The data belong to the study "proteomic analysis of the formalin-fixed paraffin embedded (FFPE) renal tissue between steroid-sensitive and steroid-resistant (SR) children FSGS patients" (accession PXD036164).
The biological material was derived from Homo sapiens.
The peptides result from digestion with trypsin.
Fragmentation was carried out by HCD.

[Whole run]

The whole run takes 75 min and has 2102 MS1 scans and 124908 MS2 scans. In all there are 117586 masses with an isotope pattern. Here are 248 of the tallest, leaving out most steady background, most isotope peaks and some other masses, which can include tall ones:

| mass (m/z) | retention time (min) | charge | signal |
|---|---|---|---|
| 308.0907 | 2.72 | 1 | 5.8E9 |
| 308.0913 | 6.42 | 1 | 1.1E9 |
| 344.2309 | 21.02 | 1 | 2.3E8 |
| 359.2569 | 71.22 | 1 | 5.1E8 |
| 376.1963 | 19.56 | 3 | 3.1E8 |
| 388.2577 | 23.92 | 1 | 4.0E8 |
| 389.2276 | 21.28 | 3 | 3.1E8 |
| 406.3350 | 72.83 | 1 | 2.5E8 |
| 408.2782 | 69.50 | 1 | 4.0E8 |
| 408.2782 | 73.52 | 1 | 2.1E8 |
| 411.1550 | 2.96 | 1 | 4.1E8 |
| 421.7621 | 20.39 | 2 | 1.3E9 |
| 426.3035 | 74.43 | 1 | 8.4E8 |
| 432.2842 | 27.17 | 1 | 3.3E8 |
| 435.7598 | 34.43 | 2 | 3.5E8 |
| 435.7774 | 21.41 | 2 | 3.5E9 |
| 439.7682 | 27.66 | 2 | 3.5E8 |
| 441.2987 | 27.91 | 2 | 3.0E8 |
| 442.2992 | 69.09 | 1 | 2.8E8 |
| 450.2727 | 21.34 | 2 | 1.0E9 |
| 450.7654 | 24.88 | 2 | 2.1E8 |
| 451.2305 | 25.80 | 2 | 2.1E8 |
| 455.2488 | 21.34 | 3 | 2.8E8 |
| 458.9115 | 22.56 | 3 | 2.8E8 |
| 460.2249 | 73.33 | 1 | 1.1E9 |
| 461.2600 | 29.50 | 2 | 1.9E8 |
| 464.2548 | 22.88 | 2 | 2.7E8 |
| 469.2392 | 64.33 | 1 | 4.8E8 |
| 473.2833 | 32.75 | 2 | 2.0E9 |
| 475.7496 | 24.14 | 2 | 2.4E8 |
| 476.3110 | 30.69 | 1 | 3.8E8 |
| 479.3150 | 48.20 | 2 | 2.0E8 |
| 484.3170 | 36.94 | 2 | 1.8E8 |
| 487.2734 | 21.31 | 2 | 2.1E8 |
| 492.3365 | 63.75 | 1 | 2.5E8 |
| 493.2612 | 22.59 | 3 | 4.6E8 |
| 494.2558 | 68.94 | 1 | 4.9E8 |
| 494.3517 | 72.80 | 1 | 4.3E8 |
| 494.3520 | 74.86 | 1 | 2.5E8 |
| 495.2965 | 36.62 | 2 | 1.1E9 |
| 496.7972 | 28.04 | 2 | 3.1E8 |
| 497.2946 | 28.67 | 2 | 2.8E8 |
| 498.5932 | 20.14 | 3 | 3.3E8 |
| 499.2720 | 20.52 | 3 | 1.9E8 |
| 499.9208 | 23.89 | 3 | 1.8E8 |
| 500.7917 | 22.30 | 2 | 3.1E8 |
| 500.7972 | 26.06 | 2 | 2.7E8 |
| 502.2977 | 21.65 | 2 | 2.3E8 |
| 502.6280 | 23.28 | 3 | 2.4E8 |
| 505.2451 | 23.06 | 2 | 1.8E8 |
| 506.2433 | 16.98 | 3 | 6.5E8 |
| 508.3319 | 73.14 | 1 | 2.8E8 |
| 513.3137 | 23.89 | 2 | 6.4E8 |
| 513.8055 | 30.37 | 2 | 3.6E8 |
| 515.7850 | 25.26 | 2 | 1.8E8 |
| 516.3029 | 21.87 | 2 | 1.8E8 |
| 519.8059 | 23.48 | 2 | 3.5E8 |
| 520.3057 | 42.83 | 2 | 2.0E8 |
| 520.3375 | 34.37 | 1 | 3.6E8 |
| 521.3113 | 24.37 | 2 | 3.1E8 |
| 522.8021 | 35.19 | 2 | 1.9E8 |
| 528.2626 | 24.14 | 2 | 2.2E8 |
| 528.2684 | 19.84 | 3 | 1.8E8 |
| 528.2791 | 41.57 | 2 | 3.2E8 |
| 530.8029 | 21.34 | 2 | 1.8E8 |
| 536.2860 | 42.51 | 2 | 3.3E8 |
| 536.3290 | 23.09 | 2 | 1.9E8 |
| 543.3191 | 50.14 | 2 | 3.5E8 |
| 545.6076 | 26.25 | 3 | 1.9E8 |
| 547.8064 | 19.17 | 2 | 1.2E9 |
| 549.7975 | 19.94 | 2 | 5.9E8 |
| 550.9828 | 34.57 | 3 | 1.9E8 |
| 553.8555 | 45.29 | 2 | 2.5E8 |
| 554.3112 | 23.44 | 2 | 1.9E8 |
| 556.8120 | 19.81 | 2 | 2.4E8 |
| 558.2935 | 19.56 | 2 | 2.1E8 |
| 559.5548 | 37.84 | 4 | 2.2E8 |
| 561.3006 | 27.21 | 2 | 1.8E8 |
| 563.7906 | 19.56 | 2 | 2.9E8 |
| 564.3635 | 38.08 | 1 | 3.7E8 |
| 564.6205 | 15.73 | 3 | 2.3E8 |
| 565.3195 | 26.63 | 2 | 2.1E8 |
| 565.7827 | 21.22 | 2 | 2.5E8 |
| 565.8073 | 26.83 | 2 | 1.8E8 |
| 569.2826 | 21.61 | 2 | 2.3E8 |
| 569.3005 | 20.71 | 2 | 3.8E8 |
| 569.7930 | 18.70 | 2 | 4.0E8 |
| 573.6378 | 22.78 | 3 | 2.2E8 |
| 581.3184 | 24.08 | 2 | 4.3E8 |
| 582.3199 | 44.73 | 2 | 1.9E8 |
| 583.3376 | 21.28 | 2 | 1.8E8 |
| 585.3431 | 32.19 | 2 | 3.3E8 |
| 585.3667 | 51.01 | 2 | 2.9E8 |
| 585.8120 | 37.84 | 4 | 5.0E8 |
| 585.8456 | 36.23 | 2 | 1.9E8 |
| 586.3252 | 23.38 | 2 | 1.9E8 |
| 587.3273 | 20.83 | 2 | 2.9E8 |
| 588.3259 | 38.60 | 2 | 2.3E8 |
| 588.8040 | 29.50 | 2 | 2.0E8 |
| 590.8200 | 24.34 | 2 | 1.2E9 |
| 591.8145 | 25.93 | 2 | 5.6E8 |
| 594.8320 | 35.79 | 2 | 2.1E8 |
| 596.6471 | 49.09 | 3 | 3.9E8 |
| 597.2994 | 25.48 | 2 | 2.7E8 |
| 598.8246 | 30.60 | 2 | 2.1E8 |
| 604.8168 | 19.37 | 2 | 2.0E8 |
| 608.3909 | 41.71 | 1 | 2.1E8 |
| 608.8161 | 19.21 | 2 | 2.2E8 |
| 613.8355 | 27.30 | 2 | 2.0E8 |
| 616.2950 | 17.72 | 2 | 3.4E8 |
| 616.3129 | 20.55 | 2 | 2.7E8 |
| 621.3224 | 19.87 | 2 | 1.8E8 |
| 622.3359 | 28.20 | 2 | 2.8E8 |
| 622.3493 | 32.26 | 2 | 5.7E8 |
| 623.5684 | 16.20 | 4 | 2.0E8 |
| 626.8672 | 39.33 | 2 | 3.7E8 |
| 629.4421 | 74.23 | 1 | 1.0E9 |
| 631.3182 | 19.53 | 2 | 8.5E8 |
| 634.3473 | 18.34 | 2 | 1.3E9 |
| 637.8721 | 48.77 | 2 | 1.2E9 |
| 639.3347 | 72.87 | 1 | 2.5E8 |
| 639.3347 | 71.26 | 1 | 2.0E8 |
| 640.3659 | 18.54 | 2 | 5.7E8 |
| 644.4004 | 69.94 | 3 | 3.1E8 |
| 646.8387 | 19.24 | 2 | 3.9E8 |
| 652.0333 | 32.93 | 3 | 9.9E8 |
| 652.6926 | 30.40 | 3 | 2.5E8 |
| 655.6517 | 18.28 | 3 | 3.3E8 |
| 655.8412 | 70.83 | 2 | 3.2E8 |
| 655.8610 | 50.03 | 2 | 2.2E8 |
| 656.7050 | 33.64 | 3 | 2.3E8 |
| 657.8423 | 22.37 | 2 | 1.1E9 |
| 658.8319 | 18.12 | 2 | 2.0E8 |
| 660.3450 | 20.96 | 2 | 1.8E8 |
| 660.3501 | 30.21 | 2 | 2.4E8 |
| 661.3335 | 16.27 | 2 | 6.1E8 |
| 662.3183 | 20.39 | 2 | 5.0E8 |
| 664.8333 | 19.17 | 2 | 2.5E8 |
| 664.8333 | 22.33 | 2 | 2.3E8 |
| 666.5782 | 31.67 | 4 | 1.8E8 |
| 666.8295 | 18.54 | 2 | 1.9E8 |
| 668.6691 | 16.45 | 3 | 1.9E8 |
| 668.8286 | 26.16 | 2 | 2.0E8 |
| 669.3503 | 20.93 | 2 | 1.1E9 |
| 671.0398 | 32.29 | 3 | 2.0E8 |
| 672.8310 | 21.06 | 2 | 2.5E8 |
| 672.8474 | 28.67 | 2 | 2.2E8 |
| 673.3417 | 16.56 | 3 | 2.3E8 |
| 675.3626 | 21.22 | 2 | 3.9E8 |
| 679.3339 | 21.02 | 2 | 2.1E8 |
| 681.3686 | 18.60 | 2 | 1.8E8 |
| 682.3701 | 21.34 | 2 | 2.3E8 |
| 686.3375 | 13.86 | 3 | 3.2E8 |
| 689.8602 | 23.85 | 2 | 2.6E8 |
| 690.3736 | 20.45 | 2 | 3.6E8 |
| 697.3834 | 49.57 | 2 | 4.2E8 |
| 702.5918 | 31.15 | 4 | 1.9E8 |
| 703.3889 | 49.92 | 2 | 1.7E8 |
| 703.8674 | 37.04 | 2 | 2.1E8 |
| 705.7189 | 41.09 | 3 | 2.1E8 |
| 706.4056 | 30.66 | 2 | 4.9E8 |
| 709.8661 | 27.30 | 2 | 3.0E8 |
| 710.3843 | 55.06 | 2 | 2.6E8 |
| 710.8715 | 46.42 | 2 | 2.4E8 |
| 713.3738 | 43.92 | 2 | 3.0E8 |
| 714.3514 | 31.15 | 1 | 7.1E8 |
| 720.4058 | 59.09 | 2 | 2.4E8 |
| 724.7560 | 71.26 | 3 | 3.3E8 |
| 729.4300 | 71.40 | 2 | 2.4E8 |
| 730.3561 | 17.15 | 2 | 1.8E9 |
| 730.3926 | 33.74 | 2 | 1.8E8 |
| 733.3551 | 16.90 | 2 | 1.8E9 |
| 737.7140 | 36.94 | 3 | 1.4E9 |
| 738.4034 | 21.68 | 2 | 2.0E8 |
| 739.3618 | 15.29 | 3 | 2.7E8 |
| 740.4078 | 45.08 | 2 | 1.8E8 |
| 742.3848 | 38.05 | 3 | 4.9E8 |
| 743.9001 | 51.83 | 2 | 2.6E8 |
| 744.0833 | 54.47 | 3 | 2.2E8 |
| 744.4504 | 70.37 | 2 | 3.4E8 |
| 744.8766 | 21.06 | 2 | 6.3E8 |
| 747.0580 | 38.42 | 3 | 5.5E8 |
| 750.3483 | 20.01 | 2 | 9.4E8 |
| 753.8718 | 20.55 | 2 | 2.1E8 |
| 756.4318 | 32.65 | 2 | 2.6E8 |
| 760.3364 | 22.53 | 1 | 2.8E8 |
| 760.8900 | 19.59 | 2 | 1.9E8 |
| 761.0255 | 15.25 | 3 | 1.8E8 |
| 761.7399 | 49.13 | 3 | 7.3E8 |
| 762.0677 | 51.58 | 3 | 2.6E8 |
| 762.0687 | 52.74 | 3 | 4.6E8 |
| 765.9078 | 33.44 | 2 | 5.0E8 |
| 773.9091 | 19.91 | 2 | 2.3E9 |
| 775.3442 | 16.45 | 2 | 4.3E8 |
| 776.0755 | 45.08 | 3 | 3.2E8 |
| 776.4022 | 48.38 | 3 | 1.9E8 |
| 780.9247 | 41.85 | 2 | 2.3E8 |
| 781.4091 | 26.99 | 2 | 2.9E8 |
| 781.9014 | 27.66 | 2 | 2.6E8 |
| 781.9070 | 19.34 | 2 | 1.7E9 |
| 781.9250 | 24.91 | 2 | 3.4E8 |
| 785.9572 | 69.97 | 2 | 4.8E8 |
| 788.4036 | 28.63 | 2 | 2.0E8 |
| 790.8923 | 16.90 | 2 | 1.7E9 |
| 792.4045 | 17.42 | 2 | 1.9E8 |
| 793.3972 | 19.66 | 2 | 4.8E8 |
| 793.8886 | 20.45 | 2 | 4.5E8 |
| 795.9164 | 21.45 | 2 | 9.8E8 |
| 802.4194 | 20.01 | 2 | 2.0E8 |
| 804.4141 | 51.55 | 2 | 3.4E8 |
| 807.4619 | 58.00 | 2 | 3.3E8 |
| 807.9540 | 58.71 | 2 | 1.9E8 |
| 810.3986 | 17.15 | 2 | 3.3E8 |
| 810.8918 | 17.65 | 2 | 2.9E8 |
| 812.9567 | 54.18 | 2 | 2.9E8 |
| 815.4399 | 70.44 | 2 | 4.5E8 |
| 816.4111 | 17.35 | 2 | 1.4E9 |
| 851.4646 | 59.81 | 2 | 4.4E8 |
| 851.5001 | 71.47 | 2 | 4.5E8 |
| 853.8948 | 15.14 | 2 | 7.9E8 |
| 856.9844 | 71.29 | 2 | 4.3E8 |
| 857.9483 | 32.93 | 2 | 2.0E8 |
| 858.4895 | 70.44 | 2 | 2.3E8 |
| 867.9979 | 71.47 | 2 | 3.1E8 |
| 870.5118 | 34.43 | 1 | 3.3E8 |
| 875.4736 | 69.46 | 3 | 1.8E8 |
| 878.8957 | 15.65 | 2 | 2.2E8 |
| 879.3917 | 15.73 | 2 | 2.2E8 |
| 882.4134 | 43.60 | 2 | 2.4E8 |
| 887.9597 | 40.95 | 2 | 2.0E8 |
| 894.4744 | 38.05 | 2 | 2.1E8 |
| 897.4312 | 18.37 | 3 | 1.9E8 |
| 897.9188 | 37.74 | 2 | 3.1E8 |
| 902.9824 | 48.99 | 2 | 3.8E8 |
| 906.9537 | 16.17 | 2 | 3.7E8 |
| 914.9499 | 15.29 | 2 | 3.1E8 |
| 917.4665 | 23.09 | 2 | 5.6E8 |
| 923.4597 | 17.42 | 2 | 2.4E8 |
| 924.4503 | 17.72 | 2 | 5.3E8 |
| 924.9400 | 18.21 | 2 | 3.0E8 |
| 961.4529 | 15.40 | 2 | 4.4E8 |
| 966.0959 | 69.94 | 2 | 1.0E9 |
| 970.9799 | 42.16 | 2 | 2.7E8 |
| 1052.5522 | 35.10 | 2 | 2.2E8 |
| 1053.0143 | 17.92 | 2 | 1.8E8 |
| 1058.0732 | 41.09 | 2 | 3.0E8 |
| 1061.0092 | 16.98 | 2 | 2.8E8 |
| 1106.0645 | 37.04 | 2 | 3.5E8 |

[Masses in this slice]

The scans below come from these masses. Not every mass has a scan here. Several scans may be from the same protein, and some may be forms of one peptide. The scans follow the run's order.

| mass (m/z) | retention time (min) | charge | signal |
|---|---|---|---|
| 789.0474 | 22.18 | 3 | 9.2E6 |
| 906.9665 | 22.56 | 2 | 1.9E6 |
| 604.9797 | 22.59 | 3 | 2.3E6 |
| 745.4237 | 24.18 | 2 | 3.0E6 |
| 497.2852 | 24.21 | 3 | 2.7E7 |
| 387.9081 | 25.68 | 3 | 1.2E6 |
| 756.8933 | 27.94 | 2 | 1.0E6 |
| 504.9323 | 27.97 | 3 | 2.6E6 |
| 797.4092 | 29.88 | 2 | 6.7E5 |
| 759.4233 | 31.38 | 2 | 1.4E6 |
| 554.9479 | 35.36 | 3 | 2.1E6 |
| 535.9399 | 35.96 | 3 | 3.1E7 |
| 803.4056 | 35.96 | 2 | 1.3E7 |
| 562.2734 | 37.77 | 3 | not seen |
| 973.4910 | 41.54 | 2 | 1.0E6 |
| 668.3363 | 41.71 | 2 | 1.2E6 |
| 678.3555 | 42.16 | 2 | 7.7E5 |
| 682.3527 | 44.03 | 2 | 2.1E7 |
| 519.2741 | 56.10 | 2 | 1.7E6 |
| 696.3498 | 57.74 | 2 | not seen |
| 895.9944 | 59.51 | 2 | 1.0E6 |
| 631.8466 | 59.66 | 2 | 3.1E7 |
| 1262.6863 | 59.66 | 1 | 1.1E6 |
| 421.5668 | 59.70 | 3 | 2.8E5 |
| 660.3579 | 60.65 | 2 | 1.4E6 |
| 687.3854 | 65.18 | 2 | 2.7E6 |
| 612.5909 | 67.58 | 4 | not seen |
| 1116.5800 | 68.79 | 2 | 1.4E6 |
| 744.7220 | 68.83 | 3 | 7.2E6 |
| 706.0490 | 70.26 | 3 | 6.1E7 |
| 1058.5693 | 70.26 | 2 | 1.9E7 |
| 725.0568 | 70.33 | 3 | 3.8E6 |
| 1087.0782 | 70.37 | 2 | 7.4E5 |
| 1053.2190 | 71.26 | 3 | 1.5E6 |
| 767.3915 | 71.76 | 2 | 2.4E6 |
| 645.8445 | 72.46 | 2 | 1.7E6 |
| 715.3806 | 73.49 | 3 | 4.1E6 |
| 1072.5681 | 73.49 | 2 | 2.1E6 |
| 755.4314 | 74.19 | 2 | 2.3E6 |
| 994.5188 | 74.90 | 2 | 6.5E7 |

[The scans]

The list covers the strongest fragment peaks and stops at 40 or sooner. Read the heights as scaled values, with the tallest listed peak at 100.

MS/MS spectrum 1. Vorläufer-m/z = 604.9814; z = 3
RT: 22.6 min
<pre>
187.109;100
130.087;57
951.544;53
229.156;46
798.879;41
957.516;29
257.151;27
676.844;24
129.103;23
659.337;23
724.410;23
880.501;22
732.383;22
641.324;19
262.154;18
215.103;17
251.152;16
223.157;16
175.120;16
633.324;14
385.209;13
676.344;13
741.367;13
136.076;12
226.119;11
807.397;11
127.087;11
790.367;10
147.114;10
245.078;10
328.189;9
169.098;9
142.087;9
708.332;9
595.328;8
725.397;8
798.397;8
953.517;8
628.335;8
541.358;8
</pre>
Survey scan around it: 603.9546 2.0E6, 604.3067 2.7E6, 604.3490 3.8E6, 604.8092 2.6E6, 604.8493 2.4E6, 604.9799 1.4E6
Plausible peptides:
#1 EGHEVVGVFTVPDKDGK [strong]
Ions assigned:
129.10 y1-H2O
130.09 y1-NH3
147.11 y1
187.11 y2-NH3
328.19 int. EVV
385.21 int. EVVG
641.32 y6-H2O
659.34 y6
708.33 b7
741.37 y7-NH3
807.40 b8

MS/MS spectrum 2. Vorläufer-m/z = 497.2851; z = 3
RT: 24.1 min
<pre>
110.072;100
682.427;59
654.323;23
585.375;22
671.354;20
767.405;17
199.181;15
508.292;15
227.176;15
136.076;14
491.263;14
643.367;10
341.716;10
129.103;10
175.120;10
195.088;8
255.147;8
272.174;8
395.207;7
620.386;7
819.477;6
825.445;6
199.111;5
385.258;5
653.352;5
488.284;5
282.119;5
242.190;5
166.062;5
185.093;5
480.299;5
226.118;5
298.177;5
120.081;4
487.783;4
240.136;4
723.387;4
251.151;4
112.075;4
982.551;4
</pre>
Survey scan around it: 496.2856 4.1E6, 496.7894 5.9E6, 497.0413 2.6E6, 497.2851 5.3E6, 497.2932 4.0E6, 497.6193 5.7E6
Plausible peptides:
#1 HGSIIYHPSLLPR [strong]
#2 HGSIIYHPSILPR [very weak]
The sequence fits with Ile and with Leu.
Ions assigned, assuming the first:
110.07 imm H
136.08 imm Y
175.12 y1
185.09 int. PS
195.09 b2
199.18 int. II-CO
227.18 int. II
255.15 y2-NH3
272.17 y2
282.12 b3
298.18 int. PSL
341.72 y6 2+
385.26 y3
395.21 b4
508.29 b5
585.38 y5
653.35 b6-H2O
671.35 b6
682.43 y6
819.48 y7
982.55 y8

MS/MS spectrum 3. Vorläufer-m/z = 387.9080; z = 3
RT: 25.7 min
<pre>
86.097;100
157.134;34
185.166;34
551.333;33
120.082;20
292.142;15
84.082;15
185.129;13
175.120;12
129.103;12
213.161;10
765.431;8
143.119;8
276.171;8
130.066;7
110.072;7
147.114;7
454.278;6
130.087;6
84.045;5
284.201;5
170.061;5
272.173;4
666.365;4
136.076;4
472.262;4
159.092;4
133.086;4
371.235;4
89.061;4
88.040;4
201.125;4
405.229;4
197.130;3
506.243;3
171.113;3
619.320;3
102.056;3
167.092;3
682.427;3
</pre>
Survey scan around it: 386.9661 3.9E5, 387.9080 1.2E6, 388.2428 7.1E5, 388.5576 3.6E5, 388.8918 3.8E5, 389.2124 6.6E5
Plausible peptides:
#1 LVAIVDPH(cam)IK [moderate]
Ions assigned:
84.08 imm K-NH3
86.10 imm L/I
88.04 imm D
110.07 imm H
129.10 y1-H2O
130.09 y1-NH3
143.12 int. VA-CO
147.11 y1
157.13 int. AI-CO
171.11 int. VA
185.13 int. AI
185.17 a2
213.16 b2
276.17 y4 2+
284.20 b3
292.14 int. PH(cam)
405.23 int. PH(cam)I
454.28 y3
506.24 int. VDPH(cam)
551.33 y4
666.37 y5
765.43 y6

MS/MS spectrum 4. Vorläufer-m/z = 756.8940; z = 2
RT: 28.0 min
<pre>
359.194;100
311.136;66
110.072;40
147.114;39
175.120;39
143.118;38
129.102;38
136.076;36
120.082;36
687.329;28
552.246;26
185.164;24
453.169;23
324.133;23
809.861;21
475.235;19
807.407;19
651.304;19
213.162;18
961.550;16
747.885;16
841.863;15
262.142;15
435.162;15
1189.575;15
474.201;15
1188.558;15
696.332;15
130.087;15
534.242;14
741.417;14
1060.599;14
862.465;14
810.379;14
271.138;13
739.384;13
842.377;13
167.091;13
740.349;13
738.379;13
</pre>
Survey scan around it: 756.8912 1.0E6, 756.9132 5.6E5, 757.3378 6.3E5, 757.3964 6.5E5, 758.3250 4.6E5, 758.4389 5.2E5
Relative to scan 1, the neutral mass is about 300.15 Da lighter. Recurring here: that scan's b8 and y1. Moved by the same mass: scan 1's y6 to 359.19 (y3 here).
Plausible peptides:
#1 EGHEVVGVFTVPDK [very strong]
Ions assigned:
110.07 imm H
120.08 imm F
129.10 y1-H2O
130.09 y1-NH3
147.11 y1
262.14 y2
324.13 b3
359.19 y3
435.16 b4-H2O
453.17 b4
534.24 b5-H2O
552.25 b5
651.30 b6
747.89 parent-H2O 2+
807.41 b8
862.47 y8
961.55 y9
1060.60 y10

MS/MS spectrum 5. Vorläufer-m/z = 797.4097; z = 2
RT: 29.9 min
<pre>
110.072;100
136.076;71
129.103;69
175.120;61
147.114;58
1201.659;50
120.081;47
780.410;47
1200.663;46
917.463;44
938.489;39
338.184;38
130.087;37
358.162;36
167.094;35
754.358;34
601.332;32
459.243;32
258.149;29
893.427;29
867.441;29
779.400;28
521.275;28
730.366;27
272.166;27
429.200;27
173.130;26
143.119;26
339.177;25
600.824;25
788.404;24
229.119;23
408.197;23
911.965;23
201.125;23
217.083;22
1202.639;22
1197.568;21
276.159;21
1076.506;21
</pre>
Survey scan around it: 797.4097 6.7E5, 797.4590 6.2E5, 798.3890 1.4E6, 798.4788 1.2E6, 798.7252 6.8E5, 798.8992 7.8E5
Plausible peptides:
#1 (fo)-SLEAQVAHADQQLR [very weak]
Ions assigned:
110.07 imm H
175.12 y1
201.13 a2
229.12 b2
358.16 b3
429.20 b4
788.40 parent-H2O 2+
867.44 y7
938.49 y8

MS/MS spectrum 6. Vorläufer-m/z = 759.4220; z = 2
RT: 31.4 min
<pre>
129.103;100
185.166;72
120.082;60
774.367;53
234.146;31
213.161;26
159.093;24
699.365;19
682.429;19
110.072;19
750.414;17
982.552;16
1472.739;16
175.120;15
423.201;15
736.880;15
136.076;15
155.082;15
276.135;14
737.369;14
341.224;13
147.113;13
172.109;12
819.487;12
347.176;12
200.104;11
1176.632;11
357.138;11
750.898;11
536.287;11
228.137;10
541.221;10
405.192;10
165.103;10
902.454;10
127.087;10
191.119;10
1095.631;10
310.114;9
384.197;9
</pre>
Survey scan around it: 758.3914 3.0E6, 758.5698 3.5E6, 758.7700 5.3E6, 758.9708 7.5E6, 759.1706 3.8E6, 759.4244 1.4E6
Relative to scan 2, this peptide measures about 28.00 Da heavier. The peaks in common include scan 2's y1, y6, y7 and y8. Shifted by that mass: that scan's b3 to 310.11, b4 to 423.20, b5 to 536.29.
Plausible peptides:
#1 (fo)-HGSIIYHPSLLPR [moderate]
#2 (fo)-HGSIIYHPSILPR [very weak]
#3 HGS(fo)IIYHPSLLPR [very weak]
Ions assigned, assuming the first:
110.07 imm H
136.08 imm Y
175.12 y1
310.11 b3
405.19 b4-H2O
423.20 b4
536.29 b5
682.43 y6
750.41 parent-H2O 2+
750.90 parent-NH3 2+
819.49 y7
982.55 y8
1095.63 y9

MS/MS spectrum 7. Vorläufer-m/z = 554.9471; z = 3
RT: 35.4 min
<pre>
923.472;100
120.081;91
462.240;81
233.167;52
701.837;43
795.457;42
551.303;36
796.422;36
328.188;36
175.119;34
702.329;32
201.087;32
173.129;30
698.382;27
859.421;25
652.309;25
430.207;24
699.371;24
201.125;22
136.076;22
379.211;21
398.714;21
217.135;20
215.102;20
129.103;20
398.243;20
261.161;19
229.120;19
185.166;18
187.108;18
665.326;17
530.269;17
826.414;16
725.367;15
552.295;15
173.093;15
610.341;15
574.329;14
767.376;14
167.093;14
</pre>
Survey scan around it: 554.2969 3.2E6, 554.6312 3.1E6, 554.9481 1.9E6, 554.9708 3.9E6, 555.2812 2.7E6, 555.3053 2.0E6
Plausible peptides:
#1 LFVEDSIH(cam)DEFVR [moderate]
Ions assigned:
120.08 imm F
175.12 y1
233.17 a2
261.16 b2
430.21 y6 2+
530.27 y8 2+
652.31 y10 2+
665.33 y5
701.84 y11 2+
859.42 y6

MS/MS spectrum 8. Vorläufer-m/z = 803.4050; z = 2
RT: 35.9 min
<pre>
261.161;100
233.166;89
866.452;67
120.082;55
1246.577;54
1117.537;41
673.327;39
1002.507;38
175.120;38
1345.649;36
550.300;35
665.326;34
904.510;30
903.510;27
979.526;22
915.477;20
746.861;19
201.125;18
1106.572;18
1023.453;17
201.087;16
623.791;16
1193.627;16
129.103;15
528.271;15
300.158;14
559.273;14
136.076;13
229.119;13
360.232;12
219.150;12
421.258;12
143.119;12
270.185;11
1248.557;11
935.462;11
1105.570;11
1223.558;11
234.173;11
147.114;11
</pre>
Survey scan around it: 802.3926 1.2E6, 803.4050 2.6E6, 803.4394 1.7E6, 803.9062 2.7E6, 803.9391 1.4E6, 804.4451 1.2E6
Plausible peptides:
#1 LFVEDSIHDEFVR [very strong]
Ions assigned:
120.08 imm F
175.12 y1
201.13 int. SI
229.12 int. VE
233.17 a2
261.16 b2
360.23 b3
421.26 y3
550.30 y4
559.27 y9 2+
623.79 y10 2+
665.33 y5
673.33 y11 2+
746.86 y12 2+
915.48 y7
1002.51 y8
1117.54 y9
1246.58 y10
1345.65 y11
Likely interfering peptide: EAVLDVIPTDIHQR [z=2] - b2 201.09, b3 300.16, b5 528.27, y7 866.45, y10 1193.63

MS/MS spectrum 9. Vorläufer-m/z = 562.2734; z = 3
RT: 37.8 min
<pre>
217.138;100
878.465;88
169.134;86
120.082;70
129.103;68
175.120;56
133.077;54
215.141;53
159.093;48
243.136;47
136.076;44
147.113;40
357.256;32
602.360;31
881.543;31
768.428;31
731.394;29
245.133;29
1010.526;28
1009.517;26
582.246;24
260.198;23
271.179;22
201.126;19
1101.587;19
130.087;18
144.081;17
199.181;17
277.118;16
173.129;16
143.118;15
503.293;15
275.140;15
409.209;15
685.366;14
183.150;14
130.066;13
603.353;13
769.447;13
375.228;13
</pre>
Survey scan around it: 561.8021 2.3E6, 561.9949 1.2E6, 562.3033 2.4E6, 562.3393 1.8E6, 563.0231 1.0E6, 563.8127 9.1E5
Plausible peptides: none found

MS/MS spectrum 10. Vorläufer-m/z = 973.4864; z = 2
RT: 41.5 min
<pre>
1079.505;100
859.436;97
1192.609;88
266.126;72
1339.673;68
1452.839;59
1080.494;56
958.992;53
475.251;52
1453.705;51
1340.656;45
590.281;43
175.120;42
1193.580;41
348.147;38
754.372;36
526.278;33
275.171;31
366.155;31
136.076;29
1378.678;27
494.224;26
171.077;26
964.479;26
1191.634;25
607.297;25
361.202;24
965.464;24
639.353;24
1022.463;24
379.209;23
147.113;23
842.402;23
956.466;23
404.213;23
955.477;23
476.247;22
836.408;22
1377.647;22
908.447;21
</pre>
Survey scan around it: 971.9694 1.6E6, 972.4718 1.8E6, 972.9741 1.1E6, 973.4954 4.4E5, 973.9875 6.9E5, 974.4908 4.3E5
Plausible peptides:
#1 MPHQLFIGGEFVDAEGAK [very strong]
Ions assigned:
147.11 y1
266.13 int. HQ
275.17 y3
348.15 b3-H2O
366.16 b3
379.21 int. HQL
404.21 y4
475.25 y5
494.22 b4
526.28 int. HQLF
590.28 y6
607.30 b5
754.37 b6
836.41 y8
859.44 y16 2+
964.48 parent-H2O 2+
965.46 y9
1022.46 y10
1079.51 y11
1339.67 y13
1453.71 b13-H2O

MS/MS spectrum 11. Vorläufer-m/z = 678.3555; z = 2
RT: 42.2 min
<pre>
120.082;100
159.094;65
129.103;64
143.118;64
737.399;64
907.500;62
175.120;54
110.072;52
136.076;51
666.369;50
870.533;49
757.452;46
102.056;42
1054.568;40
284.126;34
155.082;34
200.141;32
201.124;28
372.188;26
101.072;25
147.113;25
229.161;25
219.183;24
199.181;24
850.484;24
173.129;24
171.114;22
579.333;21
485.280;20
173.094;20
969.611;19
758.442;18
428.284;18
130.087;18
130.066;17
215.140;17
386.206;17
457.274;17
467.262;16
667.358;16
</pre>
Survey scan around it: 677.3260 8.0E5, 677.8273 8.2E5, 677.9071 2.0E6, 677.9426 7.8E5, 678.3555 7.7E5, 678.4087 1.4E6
Plausible peptides:
#1 ATEFGLASGVFTR [very strong]
Ions assigned:
102.06 imm E
120.08 imm F
155.08 b2-H2O
173.09 b2
175.12 y1
284.13 b3-H2O
579.33 y5
666.37 y6
737.40 y7
850.48 y8
907.50 y9
1054.57 y10

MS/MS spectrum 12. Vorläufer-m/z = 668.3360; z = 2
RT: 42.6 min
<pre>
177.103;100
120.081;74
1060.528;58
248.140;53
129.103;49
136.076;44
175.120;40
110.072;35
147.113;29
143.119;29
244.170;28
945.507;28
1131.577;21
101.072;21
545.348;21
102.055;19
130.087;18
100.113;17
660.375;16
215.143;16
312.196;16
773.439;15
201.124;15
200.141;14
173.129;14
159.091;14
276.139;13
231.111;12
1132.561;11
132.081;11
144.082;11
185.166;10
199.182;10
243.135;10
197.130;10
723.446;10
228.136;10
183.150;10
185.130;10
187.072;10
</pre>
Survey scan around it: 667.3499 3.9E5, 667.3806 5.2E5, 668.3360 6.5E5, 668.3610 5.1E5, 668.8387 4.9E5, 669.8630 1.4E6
Plausible peptides:
#1 (cam)-FADGDLDAVLSR [moderate]
Ions assigned:
120.08 imm F
173.13 int. LS-CO
175.12 y1
177.10 a1
187.07 int. AD
201.12 int. LS
248.14 a2
276.14 b2
545.35 y5
660.38 y6
945.51 y9
1060.53 y10
1131.58 y11

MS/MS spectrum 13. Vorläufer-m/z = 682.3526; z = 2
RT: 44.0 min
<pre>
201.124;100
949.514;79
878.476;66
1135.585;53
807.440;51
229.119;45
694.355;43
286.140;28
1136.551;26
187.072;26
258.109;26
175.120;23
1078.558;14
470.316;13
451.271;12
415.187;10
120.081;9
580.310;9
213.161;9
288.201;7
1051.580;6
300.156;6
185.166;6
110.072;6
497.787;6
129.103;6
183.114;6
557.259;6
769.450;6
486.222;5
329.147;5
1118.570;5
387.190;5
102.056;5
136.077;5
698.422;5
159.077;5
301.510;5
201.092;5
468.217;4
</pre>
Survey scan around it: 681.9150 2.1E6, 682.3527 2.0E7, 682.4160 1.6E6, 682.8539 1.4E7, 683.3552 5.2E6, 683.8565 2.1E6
Plausible peptides:
#1 DLGEAALNEYLR [very strong]
Ions assigned:
102.06 imm E
136.08 imm Y
159.08 int. GE-CO
175.12 y1
187.07 int. GE
201.12 a2
229.12 b2
258.11 int. GEA
286.14 b3
288.20 y2
300.16 int. LGE
329.15 int. GEAA
387.19 a4
415.19 b4
451.27 y3
486.22 b5
557.26 b6
580.31 y4
694.36 y5
807.44 y6
878.48 y7
949.51 y8
1078.56 y9
1135.59 y10

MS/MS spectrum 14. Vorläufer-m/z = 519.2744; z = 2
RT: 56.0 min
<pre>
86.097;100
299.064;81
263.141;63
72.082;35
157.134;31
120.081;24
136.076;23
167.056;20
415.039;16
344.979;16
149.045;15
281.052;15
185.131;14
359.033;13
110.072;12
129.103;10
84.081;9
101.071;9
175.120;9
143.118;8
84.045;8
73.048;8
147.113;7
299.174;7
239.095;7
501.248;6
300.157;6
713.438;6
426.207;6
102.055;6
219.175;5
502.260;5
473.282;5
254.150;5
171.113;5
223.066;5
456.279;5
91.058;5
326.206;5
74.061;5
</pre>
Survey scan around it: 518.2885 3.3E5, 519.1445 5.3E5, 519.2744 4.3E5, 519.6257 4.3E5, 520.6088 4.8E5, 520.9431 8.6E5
Plausible peptides: no reliable match

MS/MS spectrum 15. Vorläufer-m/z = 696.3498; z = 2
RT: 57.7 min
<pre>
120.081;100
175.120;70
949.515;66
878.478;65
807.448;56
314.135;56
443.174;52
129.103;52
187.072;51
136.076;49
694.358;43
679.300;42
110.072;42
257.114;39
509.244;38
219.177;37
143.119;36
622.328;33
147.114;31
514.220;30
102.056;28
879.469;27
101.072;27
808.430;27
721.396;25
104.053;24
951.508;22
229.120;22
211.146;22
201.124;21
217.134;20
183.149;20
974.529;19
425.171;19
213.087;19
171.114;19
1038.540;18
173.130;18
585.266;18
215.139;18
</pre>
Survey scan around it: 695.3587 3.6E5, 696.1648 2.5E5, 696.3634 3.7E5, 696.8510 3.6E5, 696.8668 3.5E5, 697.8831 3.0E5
Against scan 13, this peptide measures about 27.99 Da heavier. Recurring here: scan 13's y1, y5, y6, y7 and y8. Moved by the same mass: scan 13's b2 to 257.11, b3 to 314.14, b4 to 443.17, b5 to 514.22, b6 to 585.27.
Plausible peptides:
#1 (fo)-DLGEAALNEYLR [moderate]
Ions assigned:
102.06 imm E
136.08 imm Y
175.12 y1
229.12 a2
257.11 b2
314.14 b3
425.17 b4-H2O
443.17 b4
514.22 b5
585.27 b6
694.36 y5
807.45 y6
878.48 y7
949.52 y8

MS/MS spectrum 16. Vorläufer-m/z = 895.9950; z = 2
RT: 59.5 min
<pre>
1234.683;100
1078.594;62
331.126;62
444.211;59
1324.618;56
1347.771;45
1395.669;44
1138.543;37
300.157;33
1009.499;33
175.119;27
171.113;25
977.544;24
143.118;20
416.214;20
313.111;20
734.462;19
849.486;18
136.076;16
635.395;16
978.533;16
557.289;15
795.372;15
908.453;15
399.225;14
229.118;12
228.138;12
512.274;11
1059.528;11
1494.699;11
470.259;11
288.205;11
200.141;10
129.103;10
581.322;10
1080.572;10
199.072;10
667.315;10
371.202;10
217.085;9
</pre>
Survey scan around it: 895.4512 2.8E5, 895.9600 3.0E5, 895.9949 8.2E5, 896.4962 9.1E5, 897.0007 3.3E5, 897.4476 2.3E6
Plausible peptides:
#1 DTNLIK(fo)TQDVFTVIR [strong]
Ions assigned:
175.12 y1
199.07 b2-H2O
217.09 b2
288.21 y2
313.11 b3-H2O
331.13 b3
416.21 a4
444.21 b4
557.29 b5
635.40 y5
734.46 y6
849.49 y7
977.54 y8
1078.59 y9
1234.68 y10
1347.77 y11

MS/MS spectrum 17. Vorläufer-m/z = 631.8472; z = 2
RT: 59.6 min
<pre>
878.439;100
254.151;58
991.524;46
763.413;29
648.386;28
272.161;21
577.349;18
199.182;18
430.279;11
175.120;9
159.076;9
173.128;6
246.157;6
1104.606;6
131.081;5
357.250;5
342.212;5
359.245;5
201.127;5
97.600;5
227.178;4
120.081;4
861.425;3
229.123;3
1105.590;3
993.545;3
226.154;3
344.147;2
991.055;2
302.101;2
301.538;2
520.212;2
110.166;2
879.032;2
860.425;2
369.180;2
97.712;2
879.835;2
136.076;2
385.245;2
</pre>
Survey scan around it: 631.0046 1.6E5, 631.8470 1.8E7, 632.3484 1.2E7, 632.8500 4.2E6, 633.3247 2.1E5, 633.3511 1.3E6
Plausible peptides:
#1 ASLIDDAFALAR [very strong]
Ions assigned:
120.08 imm F
131.08 a2
159.08 b2
175.12 y1
199.18 int. LI-CO
227.18 int. LI
246.16 y2
254.15 b3-H2O
272.16 b3
302.10 int. DDA
342.21 y3-NH3
344.15 int. IDD
357.25 a4
359.25 y3
385.25 b4
430.28 y4
577.35 y5
648.39 y6
763.41 y7
860.43 y8-H2O
878.44 y8
991.52 y9
1104.61 y10

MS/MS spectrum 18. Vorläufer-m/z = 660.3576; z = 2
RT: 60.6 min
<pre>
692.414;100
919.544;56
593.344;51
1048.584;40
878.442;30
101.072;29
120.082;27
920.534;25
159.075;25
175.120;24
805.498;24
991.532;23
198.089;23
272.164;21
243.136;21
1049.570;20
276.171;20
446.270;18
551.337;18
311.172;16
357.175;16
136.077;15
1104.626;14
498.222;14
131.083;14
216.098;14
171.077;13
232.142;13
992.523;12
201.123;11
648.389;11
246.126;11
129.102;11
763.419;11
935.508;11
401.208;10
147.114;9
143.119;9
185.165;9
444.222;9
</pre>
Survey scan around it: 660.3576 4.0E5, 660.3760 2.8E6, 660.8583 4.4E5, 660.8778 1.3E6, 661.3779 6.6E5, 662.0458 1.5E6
Relative to scan 17, the neutral mass is about 57.02 Da heavier. Recurring here: scan 17's y1, y6, y7, y8, y9 and y10. Shifted by that mass: that scan's b2 to 216.10.
Plausible peptides:
#1 (cam)-ASLIDDAFALAR [moderate]
Ions assigned:
101.07 a1
120.08 imm F
175.12 y1
198.09 b2-H2O
216.10 b2
311.17 b3-H2O
648.39 y6
763.42 y7
878.44 y8
991.53 y9
1104.63 y10

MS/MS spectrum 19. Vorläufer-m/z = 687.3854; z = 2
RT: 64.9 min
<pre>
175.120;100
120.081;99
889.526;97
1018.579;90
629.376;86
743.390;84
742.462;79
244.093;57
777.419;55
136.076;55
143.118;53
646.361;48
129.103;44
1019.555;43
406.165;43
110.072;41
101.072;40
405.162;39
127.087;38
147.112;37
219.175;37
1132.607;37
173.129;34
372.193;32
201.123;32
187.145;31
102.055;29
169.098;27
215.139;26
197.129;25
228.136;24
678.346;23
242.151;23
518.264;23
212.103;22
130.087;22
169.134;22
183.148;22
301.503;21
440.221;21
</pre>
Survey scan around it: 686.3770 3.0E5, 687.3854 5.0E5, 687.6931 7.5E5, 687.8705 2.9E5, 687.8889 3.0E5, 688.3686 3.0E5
Plausible peptides:
#1 AGLNEFIQNLVR [very strong]
Ions assigned:
101.07 a2
102.06 imm E
120.08 imm F
175.12 y1
242.15 b3
518.26 int. EFIQ
629.38 y5
742.46 y6
889.53 y7
1018.58 y8
1132.61 y9

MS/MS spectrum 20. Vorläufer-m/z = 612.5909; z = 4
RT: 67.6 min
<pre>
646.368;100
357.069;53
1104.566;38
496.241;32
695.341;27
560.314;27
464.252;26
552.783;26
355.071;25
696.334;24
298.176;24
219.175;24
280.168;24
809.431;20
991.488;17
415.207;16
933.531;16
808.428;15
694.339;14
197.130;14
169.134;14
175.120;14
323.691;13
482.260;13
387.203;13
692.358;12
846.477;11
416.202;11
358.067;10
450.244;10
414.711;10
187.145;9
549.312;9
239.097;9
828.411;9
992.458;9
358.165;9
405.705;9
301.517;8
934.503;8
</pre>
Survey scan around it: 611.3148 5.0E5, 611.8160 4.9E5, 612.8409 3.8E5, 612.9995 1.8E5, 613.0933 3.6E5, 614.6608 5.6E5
Plausible peptides:
#1 HH(cam)GPQTLYLPVTLSSIPVFQR [very weak]
#2 (cam)-HHGPQTLYLPVTLSSIPVFQR [very weak]
#3 H(cam)HGPQTLYLPVTLSSIPVFQR [very weak]
The site of the modification is ambiguous.
Ions assigned, assuming the first:
169.13 int. PV-CO
175.12 y1
197.13 int. PV
280.17 int. PVT-H2O
298.18 int. PVT
323.69 y5 2+
358.17 b6 2+
405.71 b7-H2O 2+
414.71 b7 2+
450.24 y3
496.24 b8 2+
549.31 y4
552.78 b9 2+
646.37 y5
692.36 b12-H2O 2+
828.41 b7
846.48 y7
933.53 y8
991.49 b8
1104.57 b9

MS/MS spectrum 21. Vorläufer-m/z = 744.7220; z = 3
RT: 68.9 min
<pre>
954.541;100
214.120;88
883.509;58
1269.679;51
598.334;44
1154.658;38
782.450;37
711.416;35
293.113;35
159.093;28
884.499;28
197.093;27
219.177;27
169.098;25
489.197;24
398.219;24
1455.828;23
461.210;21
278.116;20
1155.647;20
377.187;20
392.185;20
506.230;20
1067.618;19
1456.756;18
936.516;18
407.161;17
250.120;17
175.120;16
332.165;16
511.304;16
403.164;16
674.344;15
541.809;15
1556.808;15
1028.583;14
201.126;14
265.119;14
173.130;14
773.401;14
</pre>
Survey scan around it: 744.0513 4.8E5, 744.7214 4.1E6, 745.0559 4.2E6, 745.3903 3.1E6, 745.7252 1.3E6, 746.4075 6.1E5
Plausible peptides:
#1 VNYEVATWDSIATALSLNHK [very strong]
Ions assigned:
159.09 imm W
173.13 int. SI-CO
197.09 b2-NH3
201.13 int. SI
214.12 b2
250.12 int. NY-CO
265.12 int. YE-CO
278.12 int. NY
293.11 int. YE
377.19 b3
392.19 int. YEV
398.22 y3
403.16 int. TWD
407.16 int. NYE
489.20 b4-NH3
506.23 b4
511.30 y4
598.33 y5
711.42 y6
782.45 y7
883.51 y8
936.52 y9-H2O
954.54 y9
1067.62 y10
1154.66 y11
1269.68 y12
1556.81 y14

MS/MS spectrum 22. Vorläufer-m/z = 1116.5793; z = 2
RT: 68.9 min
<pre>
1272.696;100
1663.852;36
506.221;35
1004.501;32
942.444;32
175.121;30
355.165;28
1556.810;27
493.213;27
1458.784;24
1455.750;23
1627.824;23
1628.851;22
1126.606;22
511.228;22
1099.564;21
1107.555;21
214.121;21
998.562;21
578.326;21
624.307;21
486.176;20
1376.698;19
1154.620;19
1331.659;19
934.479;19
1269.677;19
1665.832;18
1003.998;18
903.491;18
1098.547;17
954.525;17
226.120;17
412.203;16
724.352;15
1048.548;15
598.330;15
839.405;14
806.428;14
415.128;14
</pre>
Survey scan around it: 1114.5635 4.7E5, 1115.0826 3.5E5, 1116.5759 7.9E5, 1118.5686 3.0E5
Same neutral mass as scan 21, at another charge and at about the same time. The peaks in common include that scan's b2, b4, y5, y9, y12 and y14.
Plausible peptides:
#1 VNYEVATWDSIATALSLNHK [strong]
Ions assigned:
214.12 b2
506.22 b4
598.33 y5
954.53 y9
1107.56 parent-H2O 2+
1269.68 y12
1455.75 y13
1556.81 y14
1627.82 y15

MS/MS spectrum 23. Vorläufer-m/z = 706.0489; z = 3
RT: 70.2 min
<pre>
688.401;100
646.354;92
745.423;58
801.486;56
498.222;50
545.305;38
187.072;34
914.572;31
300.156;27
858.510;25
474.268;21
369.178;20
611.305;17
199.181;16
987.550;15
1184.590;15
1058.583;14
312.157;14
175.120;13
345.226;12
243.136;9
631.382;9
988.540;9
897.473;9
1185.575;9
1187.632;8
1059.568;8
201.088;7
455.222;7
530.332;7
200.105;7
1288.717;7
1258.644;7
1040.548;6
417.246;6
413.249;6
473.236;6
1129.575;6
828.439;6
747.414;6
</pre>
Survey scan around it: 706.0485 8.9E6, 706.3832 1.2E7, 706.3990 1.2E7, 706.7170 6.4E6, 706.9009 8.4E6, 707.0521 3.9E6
Plausible peptides:
#1 GAASSVLELTEAELVTAEAVR [very strong]
Ions assigned:
175.12 y1
200.11 b3
201.09 int. EA
243.14 int. LE
300.16 int. EAV
345.23 y3
455.22 b6-H2O
473.24 b6
474.27 y4
545.31 y5
646.35 y6
745.42 y7
828.44 b9
858.51 y8
987.55 y9
1058.58 y10
1129.58 b12
1187.63 y11

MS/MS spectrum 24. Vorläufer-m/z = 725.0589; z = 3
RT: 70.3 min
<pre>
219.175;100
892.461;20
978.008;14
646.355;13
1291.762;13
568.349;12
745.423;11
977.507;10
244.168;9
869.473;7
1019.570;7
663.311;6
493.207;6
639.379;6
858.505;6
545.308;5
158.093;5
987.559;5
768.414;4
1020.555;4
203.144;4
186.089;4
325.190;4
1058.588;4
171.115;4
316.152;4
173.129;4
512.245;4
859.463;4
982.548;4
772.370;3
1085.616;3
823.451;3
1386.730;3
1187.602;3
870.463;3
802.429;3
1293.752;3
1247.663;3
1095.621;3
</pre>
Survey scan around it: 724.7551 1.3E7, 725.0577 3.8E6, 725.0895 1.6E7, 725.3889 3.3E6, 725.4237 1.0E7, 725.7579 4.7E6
Plausible peptides:
#1 (cam)-GAASSVLELTEAELVTAEAVR [weak]
Ions assigned:
158.09 a2
186.09 b2
512.25 b6-H2O
545.31 y5
646.36 y6
745.42 y7
858.51 y8
987.56 y9
1058.59 y10

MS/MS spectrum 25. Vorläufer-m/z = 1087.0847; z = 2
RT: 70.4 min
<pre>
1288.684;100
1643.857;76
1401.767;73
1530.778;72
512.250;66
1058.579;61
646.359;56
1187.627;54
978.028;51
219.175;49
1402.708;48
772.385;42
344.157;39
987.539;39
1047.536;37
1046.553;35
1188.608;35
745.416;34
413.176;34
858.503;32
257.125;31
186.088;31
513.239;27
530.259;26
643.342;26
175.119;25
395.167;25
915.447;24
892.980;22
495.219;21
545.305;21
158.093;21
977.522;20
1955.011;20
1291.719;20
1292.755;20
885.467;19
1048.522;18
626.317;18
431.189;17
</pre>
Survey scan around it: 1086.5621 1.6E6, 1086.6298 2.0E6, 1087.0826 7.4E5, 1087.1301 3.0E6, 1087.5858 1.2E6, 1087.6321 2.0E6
Relative to scan 23, this peptide measures about 57.03 Da heavier. Recurring here: scan 23's y1, y5, y6, y7, y8, y9, y10 and y11. Moved by the same mass: that scan's b6 to 530.26, b9 to 885.47.
Plausible peptides:
#1 (cam)-GAASSVLELTEAELVTAEAVR [moderate]
Ions assigned:
158.09 a2
175.12 y1
186.09 b2
257.13 b3
344.16 b4
413.18 b5-H2O
431.19 b5
512.25 b6-H2O
530.26 b6
545.31 y5
643.34 b7
646.36 y6
745.42 y7
772.39 b8
858.50 y8
885.47 b9
987.54 y9
1058.58 y10
1187.63 y11
1288.68 y12
1401.77 y13
1530.78 y14

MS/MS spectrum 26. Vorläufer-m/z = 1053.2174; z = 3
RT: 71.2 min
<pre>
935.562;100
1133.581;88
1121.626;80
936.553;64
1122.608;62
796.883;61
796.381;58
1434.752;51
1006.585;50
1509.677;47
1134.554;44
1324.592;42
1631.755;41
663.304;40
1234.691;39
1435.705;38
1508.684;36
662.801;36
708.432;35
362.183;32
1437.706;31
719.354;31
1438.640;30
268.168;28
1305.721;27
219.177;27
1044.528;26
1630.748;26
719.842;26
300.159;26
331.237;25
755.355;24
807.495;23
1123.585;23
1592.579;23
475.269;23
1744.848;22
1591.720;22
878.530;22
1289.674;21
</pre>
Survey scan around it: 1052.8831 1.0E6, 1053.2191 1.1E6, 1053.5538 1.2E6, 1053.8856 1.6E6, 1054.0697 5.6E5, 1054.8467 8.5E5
Plausible peptides:
#1 LADLMEQHQEELATIEALDAGAVYTLALK picked at isotope +1 [strong]
Ions assigned:
300.16 b3
331.24 y3
662.80 b11 2+
663.30 b11 2+ isotope
708.43 y6
796.38 b14-H2O 2+
796.88 b14-H2O 2+ isotope
807.50 y7
878.53 y8
935.56 y9
1006.59 y10
1121.63 y11
1234.69 y12
1305.72 y13
1324.59 b11
1508.68 b13
1509.68 b13 isotope
1591.72 b14-H2O

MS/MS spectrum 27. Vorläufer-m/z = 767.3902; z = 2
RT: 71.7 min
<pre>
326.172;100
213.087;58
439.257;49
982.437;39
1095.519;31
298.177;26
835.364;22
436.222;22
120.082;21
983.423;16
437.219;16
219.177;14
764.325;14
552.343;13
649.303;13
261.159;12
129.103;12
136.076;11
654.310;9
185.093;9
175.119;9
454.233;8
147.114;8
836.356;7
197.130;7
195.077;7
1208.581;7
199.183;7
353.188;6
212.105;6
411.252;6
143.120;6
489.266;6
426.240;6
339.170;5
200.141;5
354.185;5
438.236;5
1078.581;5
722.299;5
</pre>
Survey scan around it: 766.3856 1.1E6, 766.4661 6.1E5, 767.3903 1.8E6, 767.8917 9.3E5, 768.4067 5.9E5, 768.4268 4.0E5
Plausible peptides:
#1 (fo)-SPLIIFADC(cam)DLNK [strong]
Ions assigned:
120.08 imm F
129.10 y1-H2O
147.11 y1
185.09 a2
195.08 b2-H2O
213.09 b2
261.16 y2
298.18 a3
326.17 b3
439.26 b4
489.27 y4
552.34 b5
649.30 y5
764.33 y6
835.36 y7
982.44 y8
1095.52 y9

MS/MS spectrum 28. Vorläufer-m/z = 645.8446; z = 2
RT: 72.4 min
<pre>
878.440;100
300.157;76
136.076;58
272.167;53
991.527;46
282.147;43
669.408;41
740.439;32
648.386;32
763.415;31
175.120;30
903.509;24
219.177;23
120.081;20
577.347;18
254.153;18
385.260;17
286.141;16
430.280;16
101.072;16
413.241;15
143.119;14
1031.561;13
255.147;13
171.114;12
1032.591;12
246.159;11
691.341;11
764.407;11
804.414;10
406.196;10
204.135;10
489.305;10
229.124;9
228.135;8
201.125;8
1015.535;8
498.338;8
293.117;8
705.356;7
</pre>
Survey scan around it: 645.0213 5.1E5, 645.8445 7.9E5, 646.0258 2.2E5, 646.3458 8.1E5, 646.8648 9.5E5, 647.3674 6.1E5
Against scan 17, the neutral mass is about 27.99 Da heavier. Shared peaks include that scan's y1, y2, y4, y5, y6, y7, y8 and y9. Moved by the same mass: scan 17's b3 to 300.16, b4 to 413.24.
Plausible peptides:
#1 (fo)-ASLIDDAFALAR [moderate]
Ions assigned:
120.08 imm F
175.12 y1
201.13 int. SL
246.16 y2
282.15 b3-H2O
300.16 b3
413.24 b4
430.28 y4
577.35 y5
648.39 y6
763.42 y7
878.44 y8
991.53 y9

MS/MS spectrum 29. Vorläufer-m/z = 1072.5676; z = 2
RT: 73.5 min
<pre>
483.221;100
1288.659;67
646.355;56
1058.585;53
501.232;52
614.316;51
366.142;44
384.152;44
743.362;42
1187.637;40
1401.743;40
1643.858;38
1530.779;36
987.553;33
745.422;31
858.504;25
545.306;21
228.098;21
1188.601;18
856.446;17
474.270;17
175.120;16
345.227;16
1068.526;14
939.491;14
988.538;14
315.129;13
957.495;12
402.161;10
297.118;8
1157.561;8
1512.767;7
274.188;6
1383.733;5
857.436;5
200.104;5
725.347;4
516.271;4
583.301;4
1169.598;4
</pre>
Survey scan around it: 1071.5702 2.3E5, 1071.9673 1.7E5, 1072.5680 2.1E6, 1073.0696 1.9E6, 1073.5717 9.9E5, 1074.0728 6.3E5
Compared with scan 23, this peptide measures about 28.00 Da heavier. Recurring here: scan 23's y4, y5, y6, y7, y8, y9, y10 and y11. Moved by the same mass: scan 23's b3 to 228.10, b6 to 501.23, b9 to 856.45, b12 to 1157.56.
Plausible peptides:
#1 (fo)-GAASSVLELTEAELVTAEAVR [strong]
Ions assigned:
175.12 y1
200.10 a3
228.10 b3
274.19 y2
297.12 b4-H2O
315.13 b4
345.23 y3
384.15 b5-H2O
402.16 b5
474.27 y4
483.22 b6-H2O
501.23 b6
545.31 y5
614.32 b7
646.36 y6
725.35 b8-H2O
743.36 b8
745.42 y7
856.45 b9
858.50 y8
939.49 b10-H2O
957.50 b10
987.55 y9
1058.59 y10
1068.53 b11-H2O
1157.56 b12
1169.60 y11-H2O
1187.64 y11
1288.66 y12
1383.73 y13-H2O
1401.74 y13
1512.77 y14-H2O
1530.78 y14
1643.86 y15

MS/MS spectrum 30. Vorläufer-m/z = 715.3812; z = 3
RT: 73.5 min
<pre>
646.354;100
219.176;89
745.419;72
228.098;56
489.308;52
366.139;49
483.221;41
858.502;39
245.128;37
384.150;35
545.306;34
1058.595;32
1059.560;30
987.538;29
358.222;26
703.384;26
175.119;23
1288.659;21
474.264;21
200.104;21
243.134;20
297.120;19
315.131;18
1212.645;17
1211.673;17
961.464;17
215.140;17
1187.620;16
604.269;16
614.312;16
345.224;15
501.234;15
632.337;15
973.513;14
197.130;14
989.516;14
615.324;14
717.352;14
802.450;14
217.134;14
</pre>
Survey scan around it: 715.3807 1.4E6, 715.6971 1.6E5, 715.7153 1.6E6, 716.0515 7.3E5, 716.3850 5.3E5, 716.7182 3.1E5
Same neutral mass as scan 29, in a different charge state and at about the same time. Recurring here: that scan's y5, y6, y7, y8, y9, y10, y11 and y12.
Plausible peptides:
#1 (fo)-GAASSVLELTEAELVTAEAVR [strong]
Ions assigned:
175.12 y1
197.13 int. LT-H2O
200.10 a3
215.14 int. LT
228.10 b3
243.13 int. LE
297.12 b4-H2O
315.13 b4
345.22 y3
384.15 b5-H2O
474.26 y4
483.22 b6-H2O
501.23 b6
545.31 y5
614.31 b7
646.35 y6
745.42 y7
858.50 y8
987.54 y9
1058.60 y10
1187.62 y11
1288.66 y12

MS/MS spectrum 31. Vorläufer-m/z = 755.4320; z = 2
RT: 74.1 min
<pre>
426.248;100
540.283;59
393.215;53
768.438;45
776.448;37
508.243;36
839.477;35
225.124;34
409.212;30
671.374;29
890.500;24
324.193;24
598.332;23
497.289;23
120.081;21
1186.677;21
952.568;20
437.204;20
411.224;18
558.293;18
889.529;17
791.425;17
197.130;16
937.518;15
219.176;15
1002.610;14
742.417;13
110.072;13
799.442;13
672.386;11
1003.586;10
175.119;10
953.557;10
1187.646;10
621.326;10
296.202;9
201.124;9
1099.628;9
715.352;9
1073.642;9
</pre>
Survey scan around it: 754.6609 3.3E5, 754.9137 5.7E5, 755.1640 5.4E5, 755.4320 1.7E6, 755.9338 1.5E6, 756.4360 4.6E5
Plausible peptides:
#1 (pyro)-QPDIALLGFLGVQR [strong]
Ions assigned:
120.08 imm F
175.12 y1
409.21 a4
437.20 b4
508.24 b5
621.33 b6
776.45 y7
791.43 b8
889.53 y8
1002.61 y9
1073.64 y10

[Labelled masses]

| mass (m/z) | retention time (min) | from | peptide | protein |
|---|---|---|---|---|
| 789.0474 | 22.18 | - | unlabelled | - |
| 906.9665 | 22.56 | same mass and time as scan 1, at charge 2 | EGHEVVGVFTVPDKDGK | ALDH1L1 |
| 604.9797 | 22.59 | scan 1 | EGHEVVGVFTVPDKDGK | ALDH1L1 |
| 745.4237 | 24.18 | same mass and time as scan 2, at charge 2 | HGSIIYHPSLLPR | ALDH1L1 (or a close relative) |
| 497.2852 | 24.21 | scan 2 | HGSIIYHPSLLPR | ALDH1L1 (or a close relative) |
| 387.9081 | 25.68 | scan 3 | LVAIVDPH(cam)IK (uncertain) | GANAB, if the peptide is right |
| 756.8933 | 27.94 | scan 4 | EGHEVVGVFTVPDK | ALDH1L1 |
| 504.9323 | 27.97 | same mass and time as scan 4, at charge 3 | EGHEVVGVFTVPDK | ALDH1L1 |
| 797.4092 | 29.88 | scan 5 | (fo)-SLEAQVAHADQQLR (only a guess) | NUMA1, if the peptide is right |
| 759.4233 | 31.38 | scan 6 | (fo)-HGSIIYHPSLLPR (site uncertain) | ALDH1L1 (or a close relative) |
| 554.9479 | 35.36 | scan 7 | LFVEDSIH(cam)DEFVR (uncertain) | ALDH1L1, if the peptide is right |
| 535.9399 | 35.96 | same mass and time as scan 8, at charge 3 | LFVEDSIHDEFVR | ALDH1L1 |
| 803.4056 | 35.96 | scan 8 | LFVEDSIHDEFVR | ALDH1L1 |
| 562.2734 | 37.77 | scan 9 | unlabelled | - |
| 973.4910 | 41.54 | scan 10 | MPHQLFIGGEFVDAEGAK | ALDH1L1 |
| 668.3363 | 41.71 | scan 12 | (cam)-FADGDLDAVLSR (uncertain) | ALDH1L1, if the peptide is right |
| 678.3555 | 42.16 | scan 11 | ATEFGLASGVFTR | ALDH1L1 |
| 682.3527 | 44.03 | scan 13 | DLGEAALNEYLR | ALDH1L1 |
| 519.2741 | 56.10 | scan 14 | unlabelled | - |
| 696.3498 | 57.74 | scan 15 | (fo)-DLGEAALNEYLR (uncertain) | ALDH1L1, if the peptide is right |
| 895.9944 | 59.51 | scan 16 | DTNLIK(fo)TQDVFTVIR | ENPEP |
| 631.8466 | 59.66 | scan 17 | ASLIDDAFALAR | ENPEP |
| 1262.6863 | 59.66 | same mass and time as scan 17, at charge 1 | ASLIDDAFALAR | ENPEP |
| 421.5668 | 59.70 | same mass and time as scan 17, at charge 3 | ASLIDDAFALAR | ENPEP |
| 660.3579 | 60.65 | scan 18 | (cam)-ASLIDDAFALAR (uncertain) | ENPEP, if the peptide is right |
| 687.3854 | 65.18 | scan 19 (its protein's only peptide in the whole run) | AGLNEFIQNLVR | SGK3 (rests on one peptide) |
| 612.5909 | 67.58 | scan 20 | HH(cam)GPQTLYLPVTLSSIPVFQR (only a guess) | GANAB, if the peptide is right |
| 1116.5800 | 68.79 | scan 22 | VNYEVATWDSIATALSLNHK | ENPEP |
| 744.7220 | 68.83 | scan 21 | VNYEVATWDSIATALSLNHK | ENPEP |
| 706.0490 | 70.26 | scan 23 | GAASSVLELTEAELVTAEAVR | ALDH1L1 |
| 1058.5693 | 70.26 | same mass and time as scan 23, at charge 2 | GAASSVLELTEAELVTAEAVR | ALDH1L1 |
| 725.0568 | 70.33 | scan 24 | (cam)-GAASSVLELTEAELVTAEAVR (only a guess) | ALDH1L1, if the peptide is right |
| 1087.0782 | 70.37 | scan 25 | (cam)-GAASSVLELTEAELVTAEAVR (uncertain) | ALDH1L1, if the peptide is right |
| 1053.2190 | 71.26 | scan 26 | LADLMEQHQEELATIEALDAGAVYTLALK picked at isotope +1 | ALDH1L1 |
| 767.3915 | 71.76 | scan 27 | (fo)-SPLIIFADC(cam)DLNK | ALDH1L1 |
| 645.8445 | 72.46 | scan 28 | (fo)-ASLIDDAFALAR (uncertain) | ENPEP, if the peptide is right |
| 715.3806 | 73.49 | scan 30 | (fo)-GAASSVLELTEAELVTAEAVR | ALDH1L1 |
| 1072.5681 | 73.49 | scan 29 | (fo)-GAASSVLELTEAELVTAEAVR | ALDH1L1 |
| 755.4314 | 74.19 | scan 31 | (pyro)-QPDIALLGFLGVQR | ALS2 |
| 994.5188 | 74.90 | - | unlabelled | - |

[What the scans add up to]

- Scans 1, 2, 4, 6, 8, 10, 11, 13, 23, 26, 27, 29 and 30: 10 peptides of Cytosolic 10-formyltetrahydrofolate dehydrogenase (ALDH1L1, O75891). These scans cover residues 22-38, 100-112, 308-328, 420-437, 492-520, 678-690, 713-725, 829-841 and 883-894 of its 902 residues. 1 of the peptides could also come from a close relative. Scans 7, 12, 15, 24 and 25 may belong here too.
- Scans 16, 17, 21 and 22: 3 peptides of Glutamyl aminopeptidase (ENPEP, Q07075). These scans cover residues 629-648, 656-667 and 841-855 of its 957 residues. Scans 18 and 28 may belong here too.